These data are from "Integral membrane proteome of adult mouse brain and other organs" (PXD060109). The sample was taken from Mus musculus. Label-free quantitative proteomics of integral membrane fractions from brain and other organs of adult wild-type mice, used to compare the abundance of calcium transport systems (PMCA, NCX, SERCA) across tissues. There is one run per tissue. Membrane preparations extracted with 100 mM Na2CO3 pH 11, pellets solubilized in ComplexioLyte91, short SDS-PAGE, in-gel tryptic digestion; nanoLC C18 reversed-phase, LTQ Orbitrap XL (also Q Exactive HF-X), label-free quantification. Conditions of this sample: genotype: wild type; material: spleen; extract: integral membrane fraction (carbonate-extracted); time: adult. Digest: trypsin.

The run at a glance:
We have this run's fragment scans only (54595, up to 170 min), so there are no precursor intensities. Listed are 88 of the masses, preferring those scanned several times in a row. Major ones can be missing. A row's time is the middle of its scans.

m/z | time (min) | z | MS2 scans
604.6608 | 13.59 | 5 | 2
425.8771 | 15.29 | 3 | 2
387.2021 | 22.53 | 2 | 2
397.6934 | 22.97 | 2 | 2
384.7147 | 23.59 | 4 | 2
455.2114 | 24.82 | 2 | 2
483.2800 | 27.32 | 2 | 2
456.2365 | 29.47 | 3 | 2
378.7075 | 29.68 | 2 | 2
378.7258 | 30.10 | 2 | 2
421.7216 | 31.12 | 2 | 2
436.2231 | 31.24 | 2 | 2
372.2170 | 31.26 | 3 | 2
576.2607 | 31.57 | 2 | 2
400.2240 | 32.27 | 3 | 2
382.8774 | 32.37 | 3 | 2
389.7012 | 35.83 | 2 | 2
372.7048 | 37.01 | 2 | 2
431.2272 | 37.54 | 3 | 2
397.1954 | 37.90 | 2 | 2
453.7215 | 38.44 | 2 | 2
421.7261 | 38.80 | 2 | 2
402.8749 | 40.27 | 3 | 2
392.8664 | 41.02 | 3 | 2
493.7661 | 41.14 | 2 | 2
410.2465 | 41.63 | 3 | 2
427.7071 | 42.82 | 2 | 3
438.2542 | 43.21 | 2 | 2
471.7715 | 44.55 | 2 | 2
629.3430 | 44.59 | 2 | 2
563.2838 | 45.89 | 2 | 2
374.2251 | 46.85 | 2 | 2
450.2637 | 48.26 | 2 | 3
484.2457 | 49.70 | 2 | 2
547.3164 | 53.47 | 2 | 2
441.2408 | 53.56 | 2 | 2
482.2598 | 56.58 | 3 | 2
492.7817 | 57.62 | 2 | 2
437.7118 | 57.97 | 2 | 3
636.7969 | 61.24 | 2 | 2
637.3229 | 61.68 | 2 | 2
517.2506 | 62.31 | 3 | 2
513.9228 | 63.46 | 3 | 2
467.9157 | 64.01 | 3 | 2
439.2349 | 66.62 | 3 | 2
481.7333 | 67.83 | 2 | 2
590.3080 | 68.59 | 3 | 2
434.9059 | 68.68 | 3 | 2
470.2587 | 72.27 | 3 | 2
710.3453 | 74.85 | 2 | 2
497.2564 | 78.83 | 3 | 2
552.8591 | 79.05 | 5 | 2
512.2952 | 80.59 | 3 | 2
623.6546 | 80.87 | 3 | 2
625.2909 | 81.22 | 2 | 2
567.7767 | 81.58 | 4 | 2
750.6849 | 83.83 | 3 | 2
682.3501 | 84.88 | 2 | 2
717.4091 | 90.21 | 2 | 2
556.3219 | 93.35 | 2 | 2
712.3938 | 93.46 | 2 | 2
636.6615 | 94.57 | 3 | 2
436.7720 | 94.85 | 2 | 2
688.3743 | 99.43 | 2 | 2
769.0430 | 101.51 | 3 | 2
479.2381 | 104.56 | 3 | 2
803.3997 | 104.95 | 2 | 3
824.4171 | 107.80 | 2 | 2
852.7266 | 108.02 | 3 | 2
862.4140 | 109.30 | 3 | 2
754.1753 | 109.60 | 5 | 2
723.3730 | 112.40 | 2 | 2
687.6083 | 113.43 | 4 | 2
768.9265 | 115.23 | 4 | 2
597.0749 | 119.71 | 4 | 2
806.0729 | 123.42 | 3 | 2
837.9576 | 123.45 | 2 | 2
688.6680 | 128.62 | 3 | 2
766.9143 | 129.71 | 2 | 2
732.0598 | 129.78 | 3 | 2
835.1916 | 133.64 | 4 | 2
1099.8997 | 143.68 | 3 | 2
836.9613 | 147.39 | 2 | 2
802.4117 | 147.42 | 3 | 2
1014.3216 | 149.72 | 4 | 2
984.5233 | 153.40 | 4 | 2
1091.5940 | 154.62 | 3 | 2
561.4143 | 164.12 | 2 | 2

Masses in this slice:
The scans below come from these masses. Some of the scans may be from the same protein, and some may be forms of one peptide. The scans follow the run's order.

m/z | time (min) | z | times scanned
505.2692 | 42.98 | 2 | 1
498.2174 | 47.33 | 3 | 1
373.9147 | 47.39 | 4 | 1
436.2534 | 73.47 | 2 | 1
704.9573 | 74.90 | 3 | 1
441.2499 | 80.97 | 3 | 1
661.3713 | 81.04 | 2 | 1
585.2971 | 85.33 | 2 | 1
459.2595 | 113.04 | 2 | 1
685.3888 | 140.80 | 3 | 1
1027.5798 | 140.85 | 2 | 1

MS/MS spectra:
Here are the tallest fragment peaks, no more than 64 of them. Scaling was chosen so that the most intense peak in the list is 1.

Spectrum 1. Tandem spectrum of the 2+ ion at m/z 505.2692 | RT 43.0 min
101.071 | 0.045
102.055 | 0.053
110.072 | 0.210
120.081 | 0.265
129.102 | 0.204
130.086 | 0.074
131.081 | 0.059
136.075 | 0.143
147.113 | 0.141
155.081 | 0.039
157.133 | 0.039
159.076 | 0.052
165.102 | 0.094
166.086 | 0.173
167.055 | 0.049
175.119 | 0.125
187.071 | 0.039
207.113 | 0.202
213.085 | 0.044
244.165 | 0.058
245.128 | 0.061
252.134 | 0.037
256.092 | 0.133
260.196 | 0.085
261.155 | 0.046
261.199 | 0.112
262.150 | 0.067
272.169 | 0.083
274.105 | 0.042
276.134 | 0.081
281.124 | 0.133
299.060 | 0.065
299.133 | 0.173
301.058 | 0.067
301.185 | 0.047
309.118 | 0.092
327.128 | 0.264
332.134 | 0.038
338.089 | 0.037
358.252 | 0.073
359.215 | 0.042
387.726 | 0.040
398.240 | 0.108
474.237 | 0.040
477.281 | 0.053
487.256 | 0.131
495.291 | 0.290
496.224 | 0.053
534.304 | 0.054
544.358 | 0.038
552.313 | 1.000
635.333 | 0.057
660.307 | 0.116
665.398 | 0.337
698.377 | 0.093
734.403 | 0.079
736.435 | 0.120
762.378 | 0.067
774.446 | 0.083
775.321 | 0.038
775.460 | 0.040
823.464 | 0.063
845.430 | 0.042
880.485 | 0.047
Possible identities:
1. EGSALGPPGPK [0.99]
What each peak is:
102.055,a1
129.102,y1-H2O
130.086,y1-NH3
147.113,y1
155.081,internal GP
159.076,a2
187.071,b2
244.165,y2
252.134,internal GPP
256.092,b3-H2O
274.105,b3
301.185,y3
327.128,b4-H2O
398.240,y4
495.291,y5
552.313,y6
665.398,y7
736.435,y8
823.464,y9
880.485,y10

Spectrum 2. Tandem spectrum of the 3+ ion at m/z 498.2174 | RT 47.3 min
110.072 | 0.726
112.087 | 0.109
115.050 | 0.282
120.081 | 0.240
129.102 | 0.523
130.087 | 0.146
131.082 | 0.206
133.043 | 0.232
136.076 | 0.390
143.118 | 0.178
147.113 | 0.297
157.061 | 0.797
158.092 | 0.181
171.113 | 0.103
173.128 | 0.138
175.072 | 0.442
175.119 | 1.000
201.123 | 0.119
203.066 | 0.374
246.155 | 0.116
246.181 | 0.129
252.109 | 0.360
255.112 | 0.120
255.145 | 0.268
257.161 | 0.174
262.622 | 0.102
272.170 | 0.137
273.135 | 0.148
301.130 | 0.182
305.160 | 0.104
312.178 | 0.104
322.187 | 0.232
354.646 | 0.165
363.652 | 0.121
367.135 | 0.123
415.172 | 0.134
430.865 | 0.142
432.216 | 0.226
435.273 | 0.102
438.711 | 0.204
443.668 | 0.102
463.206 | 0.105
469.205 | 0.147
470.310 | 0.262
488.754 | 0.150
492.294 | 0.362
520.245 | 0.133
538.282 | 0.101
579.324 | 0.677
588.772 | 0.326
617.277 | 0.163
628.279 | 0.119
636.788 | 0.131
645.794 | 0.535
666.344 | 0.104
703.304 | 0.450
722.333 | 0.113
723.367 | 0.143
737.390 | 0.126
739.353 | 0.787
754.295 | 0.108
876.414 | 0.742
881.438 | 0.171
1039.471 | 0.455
Possible identities:
1. SDGGHYHC[Carbamidomethyl]SGIFR [0.99]
What each peak is:
110.072,imm. H
112.087,imm. R-NH3
115.050,internal GG
120.081,imm. F
133.043,imm. C(cam)
136.076,imm. Y
143.118,internal GI-CO
158.092,y1-NH3
171.113,internal GI
175.072,a2
175.119,y1
203.066,b2
252.109,internal GGH
273.135,internal HY-CO
301.130,internal HY
305.160,y2-NH3
322.187,y2
367.135,internal DGGH
415.172,internal GGHY
430.865,y11+++
435.273,y3
438.711,y7++
469.205,y12+++
492.294,y4
520.245,y8++
579.324,y5
588.772,y9++
617.277,y10++
636.788,y11-H2O++
645.794,y11++
703.304,y12++
722.333,y6-NH3
739.353,y6
754.295,b7
876.414,y7
1039.471,y8

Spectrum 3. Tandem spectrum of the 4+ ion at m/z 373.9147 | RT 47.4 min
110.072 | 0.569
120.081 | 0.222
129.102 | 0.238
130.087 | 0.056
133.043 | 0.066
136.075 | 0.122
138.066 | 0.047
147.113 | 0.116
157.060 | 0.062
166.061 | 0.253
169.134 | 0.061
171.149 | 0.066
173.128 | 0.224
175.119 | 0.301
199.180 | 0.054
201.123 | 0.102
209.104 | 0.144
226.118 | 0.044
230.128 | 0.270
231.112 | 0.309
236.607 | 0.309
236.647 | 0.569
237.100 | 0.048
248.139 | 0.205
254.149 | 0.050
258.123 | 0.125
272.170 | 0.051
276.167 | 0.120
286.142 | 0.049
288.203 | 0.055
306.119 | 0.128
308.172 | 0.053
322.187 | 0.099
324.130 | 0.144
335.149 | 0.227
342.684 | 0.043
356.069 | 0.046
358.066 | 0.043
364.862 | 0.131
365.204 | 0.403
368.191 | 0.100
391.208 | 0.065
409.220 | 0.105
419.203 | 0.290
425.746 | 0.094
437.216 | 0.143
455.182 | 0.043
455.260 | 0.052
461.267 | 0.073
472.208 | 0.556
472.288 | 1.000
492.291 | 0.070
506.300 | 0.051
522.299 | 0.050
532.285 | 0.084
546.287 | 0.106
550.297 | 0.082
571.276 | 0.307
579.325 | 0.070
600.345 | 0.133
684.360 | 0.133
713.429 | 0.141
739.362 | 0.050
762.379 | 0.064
Same neutral mass as scan 2, in a different charge state and at about the same time. The peaks in common include scan 2's y1, y2, y4, y5 and y6.
Possible identities:
1. SDGGHYHC[Carbamidomethyl]SGIFR [0.90]
What each peak is:
110.072,imm. H
120.081,imm. F
133.043,imm. C(cam)
136.075,imm. Y
175.119,y1
322.187,y2
492.291,y4
579.325,y5
739.362,y6

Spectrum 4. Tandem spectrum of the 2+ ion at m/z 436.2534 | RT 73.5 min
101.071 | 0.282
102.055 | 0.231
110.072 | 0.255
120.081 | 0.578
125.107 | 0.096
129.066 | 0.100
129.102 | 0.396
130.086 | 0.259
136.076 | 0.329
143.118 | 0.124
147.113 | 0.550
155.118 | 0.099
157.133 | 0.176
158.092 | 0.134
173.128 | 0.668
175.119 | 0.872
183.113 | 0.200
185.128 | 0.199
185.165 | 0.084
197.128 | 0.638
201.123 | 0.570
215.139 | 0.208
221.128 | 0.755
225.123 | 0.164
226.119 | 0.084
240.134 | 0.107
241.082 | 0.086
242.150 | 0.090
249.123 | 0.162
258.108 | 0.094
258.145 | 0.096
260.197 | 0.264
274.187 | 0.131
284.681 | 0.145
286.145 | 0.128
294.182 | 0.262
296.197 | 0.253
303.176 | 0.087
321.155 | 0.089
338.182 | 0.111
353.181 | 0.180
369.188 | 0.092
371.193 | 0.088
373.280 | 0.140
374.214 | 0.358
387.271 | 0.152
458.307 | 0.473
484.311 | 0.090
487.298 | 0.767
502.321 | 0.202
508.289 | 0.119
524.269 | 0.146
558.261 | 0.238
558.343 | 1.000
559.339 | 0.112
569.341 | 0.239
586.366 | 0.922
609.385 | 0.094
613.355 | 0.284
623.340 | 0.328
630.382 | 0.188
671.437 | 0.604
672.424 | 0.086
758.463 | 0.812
Possible identities:
1. DGIQALVR [0.99]
What each peak is:
101.071,imm. Q
158.092,y1-NH3
175.119,y1
258.145,a3
274.187,y2
387.271,y3
458.307,y4
569.341,y5-NH3
586.366,y5

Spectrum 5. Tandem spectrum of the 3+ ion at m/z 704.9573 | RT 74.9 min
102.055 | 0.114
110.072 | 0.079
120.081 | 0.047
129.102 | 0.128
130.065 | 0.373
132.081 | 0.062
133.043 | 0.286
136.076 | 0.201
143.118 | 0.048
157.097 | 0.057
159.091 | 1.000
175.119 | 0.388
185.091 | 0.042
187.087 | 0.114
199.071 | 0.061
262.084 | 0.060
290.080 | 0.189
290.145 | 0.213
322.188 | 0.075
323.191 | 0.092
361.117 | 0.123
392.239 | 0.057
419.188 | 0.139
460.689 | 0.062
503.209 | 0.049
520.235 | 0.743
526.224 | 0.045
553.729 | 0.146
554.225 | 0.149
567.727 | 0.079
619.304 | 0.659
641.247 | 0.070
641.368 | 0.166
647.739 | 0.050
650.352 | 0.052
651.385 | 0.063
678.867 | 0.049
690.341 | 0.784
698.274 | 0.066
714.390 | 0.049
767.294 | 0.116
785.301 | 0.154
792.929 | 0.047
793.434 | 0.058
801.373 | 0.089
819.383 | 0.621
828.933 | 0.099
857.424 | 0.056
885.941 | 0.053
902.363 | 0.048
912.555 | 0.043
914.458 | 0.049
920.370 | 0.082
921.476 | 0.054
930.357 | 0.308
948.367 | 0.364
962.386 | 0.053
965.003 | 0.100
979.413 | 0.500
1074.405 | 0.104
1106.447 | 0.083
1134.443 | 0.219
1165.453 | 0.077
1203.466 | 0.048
Possible identities:
1. ASEEHSGSYWC[Carbamidomethyl]EAVTEDR [0.99]
What each peak is:
102.055,imm. E
110.072,imm. H
133.043,imm. C(cam)
136.076,imm. Y
159.091,imm. W
175.119,y1
262.084,internal C[Carbamidomethyl]E-CO
290.080,internal C[Carbamidomethyl]E
290.145,y2
361.117,internal C[Carbamidomethyl]EA
419.188,y3
503.209,y4-NH3
520.235,y4
526.224,a5
554.225,b5
567.727,b10++
619.304,y5
641.247,b6
647.739,b11++
690.341,y6
698.274,b7
767.294,b8-H2O
785.301,b8
801.373,y7-H2O
819.383,y7
920.370,a9
930.357,b9-H2O
948.367,b9
962.386,y8-NH3
979.413,y8
1106.447,a10
1134.443,b10

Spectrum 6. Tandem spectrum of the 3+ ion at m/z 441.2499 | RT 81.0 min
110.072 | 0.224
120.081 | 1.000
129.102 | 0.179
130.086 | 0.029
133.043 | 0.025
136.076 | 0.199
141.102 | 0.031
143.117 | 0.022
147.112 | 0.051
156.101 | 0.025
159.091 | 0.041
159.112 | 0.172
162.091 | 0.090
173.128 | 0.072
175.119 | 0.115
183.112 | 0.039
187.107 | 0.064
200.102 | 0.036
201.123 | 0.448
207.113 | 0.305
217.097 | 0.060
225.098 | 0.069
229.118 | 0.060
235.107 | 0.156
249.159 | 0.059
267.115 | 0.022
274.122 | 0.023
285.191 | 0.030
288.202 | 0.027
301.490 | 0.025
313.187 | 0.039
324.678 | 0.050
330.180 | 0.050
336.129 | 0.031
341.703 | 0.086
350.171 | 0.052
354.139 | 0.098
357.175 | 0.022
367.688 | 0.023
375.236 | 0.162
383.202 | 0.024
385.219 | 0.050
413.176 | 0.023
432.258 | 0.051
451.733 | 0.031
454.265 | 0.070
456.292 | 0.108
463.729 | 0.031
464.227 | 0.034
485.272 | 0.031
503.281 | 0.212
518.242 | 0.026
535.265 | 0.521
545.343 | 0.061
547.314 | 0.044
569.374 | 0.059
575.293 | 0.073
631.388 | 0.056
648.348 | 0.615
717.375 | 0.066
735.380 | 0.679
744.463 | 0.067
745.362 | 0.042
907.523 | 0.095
Possible identities:
1. DLSVYLKPGTTK [0.99]
What each peak is:
129.102,y1-H2O
130.086,y1-NH3
136.076,imm. Y
147.112,y1
201.123,a2
229.118,b2
454.265,y8++
485.272,y5-H2O
503.281,y5
547.314,y10++
744.463,y7
907.523,y8
Likely co-fragmented peptide: FSLC[Carbamidomethyl]SIR (2+, m/z 441.73): y1 175.119, b2 235.107, y2 288.202, y3 375.236, y4 535.265, y5 648.348, y6 735.380

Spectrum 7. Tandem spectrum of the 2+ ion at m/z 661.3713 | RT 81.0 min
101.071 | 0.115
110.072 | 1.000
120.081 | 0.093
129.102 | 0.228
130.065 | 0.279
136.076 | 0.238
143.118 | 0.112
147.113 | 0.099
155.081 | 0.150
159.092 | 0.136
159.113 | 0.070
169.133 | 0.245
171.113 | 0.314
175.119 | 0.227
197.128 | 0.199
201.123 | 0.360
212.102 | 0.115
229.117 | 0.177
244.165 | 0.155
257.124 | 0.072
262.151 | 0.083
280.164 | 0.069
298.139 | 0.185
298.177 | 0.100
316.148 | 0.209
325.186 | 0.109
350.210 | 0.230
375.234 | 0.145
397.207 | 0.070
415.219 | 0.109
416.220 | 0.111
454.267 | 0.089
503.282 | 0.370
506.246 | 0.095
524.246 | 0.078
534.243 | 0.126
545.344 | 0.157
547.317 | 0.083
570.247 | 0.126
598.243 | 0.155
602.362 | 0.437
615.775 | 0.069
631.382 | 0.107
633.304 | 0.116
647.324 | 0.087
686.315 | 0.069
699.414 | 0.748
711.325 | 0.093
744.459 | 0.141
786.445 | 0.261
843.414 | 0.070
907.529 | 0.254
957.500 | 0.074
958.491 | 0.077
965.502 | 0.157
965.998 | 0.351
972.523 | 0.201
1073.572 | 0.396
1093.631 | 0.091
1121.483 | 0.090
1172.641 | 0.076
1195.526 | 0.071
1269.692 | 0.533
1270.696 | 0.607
The same neutral mass as scan 6, in a different charge state and at about the same time. The peaks in common include that scan's b2, y1, y5, y7, y8, y8++ and y10++.
Possible identities:
1. DLSVYLKPGTTK [0.99]
What each peak is:
129.102,y1-H2O
136.076,imm. Y
147.113,y1
201.123,a2
229.117,b2
298.139,b3-H2O
316.148,b3
397.207,b4-H2O
415.219,b4
454.267,y8++
503.282,y5
547.317,y10++
631.382,y6
744.459,y7
907.529,y8
1093.631,y10
Likely co-fragmented peptide: IGAQM[Oxidation]GHPGSPNAHPVTWSPGGIISR (4+, m/z 660.83): b2 171.113, y1 175.119, y2 262.151, y3 375.234, y5 545.344, y6 602.362, y7 699.414, b7 711.325, y8 786.445, y9 972.523, y10 1073.572, y11 1172.641, y12 1269.692

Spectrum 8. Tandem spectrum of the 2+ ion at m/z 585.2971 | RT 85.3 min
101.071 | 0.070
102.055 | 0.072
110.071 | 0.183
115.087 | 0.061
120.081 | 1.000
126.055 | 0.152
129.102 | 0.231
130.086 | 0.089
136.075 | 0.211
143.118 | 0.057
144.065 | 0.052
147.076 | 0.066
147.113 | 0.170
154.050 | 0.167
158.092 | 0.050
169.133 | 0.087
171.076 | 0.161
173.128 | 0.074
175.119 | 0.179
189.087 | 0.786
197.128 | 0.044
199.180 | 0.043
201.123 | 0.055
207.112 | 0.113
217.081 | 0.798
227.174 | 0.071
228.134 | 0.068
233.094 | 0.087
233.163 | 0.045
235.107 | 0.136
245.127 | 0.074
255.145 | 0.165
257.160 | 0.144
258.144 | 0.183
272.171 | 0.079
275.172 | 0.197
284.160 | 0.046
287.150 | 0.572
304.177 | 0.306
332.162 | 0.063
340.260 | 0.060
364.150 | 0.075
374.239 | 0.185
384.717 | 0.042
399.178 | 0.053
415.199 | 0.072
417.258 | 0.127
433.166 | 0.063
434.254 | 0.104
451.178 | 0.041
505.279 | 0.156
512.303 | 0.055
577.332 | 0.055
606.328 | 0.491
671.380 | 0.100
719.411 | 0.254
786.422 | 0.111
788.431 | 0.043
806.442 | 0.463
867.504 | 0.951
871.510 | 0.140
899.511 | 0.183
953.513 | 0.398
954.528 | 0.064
Possible identities:
1. SEFSITMVQK [0.99]
What each peak is:
101.071,imm. Q
102.055,imm. E
120.081,imm. F
129.102,y1-H2O
130.086,y1-NH3
147.113,y1
173.128,internal SI-CO
189.087,a2
201.123,internal SI
207.112,internal FS-CO
217.081,b2
228.134,internal VQ
233.094,internal TM
235.107,internal FS
257.160,y2-H2O
258.144,y2-NH3
275.172,y2
332.162,internal TMV
364.150,b3
374.239,y3
451.178,b4
505.279,y4
606.328,y5
719.411,y6
788.431,y7-H2O
806.442,y7
953.513,y8

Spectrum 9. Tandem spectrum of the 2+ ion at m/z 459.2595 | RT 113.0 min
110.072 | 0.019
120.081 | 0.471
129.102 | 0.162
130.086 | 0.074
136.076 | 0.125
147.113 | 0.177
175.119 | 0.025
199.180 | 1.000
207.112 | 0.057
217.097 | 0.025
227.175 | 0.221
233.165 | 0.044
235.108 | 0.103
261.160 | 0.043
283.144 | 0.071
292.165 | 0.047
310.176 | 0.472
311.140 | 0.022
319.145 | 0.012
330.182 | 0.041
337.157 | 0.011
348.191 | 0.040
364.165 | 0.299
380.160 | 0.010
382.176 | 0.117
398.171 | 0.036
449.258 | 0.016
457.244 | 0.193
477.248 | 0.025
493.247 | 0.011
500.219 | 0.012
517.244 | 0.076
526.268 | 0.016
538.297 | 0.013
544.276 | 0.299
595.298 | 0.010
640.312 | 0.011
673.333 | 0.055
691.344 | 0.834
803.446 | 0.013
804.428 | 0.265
Possible identities:
1. LLFSFYK [0.99]
What each peak is:
120.081,imm. F
129.102,y1-H2O
130.086,y1-NH3
136.076,imm. Y
147.113,y1
199.180,a2
207.112,internal FS-CO
217.097,internal FS-H2O
227.175,b2
233.165,internal LF-CO
235.108,internal FS
261.160,internal LF
283.144,internal FY-CO
292.165,y2-H2O
310.176,y2
311.140,internal FY
330.182,internal LFS-H2O
348.191,internal LFS
364.165,internal FSF-H2O
380.160,internal SFY-H2O
382.176,internal FSF
398.171,internal SFY
457.244,y3
526.268,y4-H2O
544.276,y4
673.333,y5-H2O
691.344,y5
804.428,y6

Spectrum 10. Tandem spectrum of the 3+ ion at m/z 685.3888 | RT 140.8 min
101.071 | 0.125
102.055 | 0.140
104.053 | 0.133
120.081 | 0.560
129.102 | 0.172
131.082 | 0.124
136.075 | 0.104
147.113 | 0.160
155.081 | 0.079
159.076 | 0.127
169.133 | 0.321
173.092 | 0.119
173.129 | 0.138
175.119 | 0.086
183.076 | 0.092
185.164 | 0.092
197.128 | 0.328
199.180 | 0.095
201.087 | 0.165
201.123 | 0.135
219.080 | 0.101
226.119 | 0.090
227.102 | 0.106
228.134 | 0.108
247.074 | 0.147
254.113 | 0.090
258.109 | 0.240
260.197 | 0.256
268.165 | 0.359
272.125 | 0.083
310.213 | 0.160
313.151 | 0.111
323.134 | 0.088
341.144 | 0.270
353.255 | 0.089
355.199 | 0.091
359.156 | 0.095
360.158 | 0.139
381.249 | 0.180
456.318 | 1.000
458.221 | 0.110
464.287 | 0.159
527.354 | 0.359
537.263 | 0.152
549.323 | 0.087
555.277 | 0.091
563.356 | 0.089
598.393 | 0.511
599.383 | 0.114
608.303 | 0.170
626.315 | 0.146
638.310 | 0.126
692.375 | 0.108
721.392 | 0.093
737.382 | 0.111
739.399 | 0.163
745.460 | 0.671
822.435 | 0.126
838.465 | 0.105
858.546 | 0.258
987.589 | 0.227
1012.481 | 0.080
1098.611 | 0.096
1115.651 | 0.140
Possible identities:
1. EAASPVAITVQELFAAPVLK [0.99]
What each peak is:
101.071,imm. Q
102.055,a1
120.081,imm. F
129.102,y1-H2O
131.082,internal AS-CO
147.113,y1
159.076,internal AS
169.133,internal PV-CO
173.092,a2
173.129,internal TV-CO
183.076,b2-H2O
197.128,internal PV
201.087,b2
201.123,internal TV
228.134,internal VQ
254.113,b3-H2O
258.109,internal QE
260.197,y2
268.165,internal PVA
272.125,b3
310.213,internal PVL
341.144,b4-H2O
355.199,internal ASPV
359.156,b4
381.249,internal PVAI
456.318,y4
458.221,internal TVQE
527.354,y5
537.263,b6-H2O
549.323,y10-H2O++
555.277,b6
598.393,y6
608.303,b7-H2O
626.315,b7
721.392,b8-H2O
739.399,b8
745.460,y7
822.435,b9-H2O
858.546,y8
987.589,y9
1098.611,y10-NH3
1115.651,y10

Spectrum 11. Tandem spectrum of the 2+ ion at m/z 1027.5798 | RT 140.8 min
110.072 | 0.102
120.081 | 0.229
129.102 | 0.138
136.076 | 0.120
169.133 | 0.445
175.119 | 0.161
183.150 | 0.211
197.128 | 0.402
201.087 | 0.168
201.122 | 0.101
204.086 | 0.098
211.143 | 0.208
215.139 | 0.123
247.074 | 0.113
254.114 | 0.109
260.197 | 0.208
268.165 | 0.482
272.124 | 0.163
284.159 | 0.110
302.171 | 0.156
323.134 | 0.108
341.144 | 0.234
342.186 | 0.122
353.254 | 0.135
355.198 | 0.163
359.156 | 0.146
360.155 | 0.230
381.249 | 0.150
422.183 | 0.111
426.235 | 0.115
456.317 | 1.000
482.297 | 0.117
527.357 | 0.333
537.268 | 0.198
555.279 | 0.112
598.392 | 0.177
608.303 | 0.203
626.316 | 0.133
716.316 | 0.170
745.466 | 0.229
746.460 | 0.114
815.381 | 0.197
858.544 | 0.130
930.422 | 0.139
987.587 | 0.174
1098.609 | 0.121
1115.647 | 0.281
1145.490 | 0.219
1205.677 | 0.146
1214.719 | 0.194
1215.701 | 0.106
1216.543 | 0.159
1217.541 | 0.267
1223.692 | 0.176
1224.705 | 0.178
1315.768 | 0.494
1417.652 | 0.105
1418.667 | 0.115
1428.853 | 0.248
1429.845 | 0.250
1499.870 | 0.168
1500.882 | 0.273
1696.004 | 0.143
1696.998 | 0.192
The same neutral mass as scan 10, in a different charge state and at about the same time. Shared peaks include scan 10's y2, y4, y5, y6, y7, y8, y9 and y10.
Possible identities:
1. EAASPVAITVQELFAAPVLK [0.99]
What each peak is:
120.081,imm. F
129.102,y1-H2O
169.133,internal PV-CO
197.128,internal PV
201.087,b2
201.122,internal TV
215.139,internal IT
254.114,b3-H2O
260.197,y2
268.165,internal PVA
272.124,b3
284.159,internal SPV
341.144,b4-H2O
355.198,internal ASPV
359.156,b4
381.249,internal PVAI
456.317,y4
482.297,internal PVAIT
527.357,y5
537.268,b6-H2O
555.279,b6
598.392,y6
608.303,b7-H2O
626.316,b7
745.466,y7
858.544,y8
987.587,y9
1098.609,y10-NH3
1115.647,y10
1214.719,y11
1315.768,y12
1428.853,y13
1429.845,y13 isotope
1499.870,y14
1500.882,y14 isotope
1696.004,y16
1696.998,y16 isotope

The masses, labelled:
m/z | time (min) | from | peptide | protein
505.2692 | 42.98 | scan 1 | EGSALGPPGPK | Fcrla
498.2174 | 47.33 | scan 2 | SDGGHYHC[Carbamidomethyl]SGIFR | Fcrla
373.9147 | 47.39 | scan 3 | SDGGHYHC[Carbamidomethyl]SGIFR | Fcrla
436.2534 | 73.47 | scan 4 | DGIQALVR | Fbxl20
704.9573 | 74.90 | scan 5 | ASEEHSGSYWC[Carbamidomethyl]EAVTEDR | Fcrla
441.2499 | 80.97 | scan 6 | DLSVYLKPGTTK | Fcrla
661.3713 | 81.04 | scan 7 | DLSVYLKPGTTK | Fcrla
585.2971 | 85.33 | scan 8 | SEFSITMVQK | Fcrla
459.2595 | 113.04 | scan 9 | LLFSFYK | Fcrla
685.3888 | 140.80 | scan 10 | EAASPVAITVQELFAAPVLK | Fcrla
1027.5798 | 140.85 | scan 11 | EAASPVAITVQELFAAPVLK | Fcrla

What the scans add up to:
- Scans 1, 2, 3, 5, 6, 7, 8, 9, 10 and 11: 7 peptides of Fc receptor-like A (Fcrla, Q920A9). These scans cover residues 125-158, 166-185, 215-221, 240-257 and 337-348 of its 352 residues.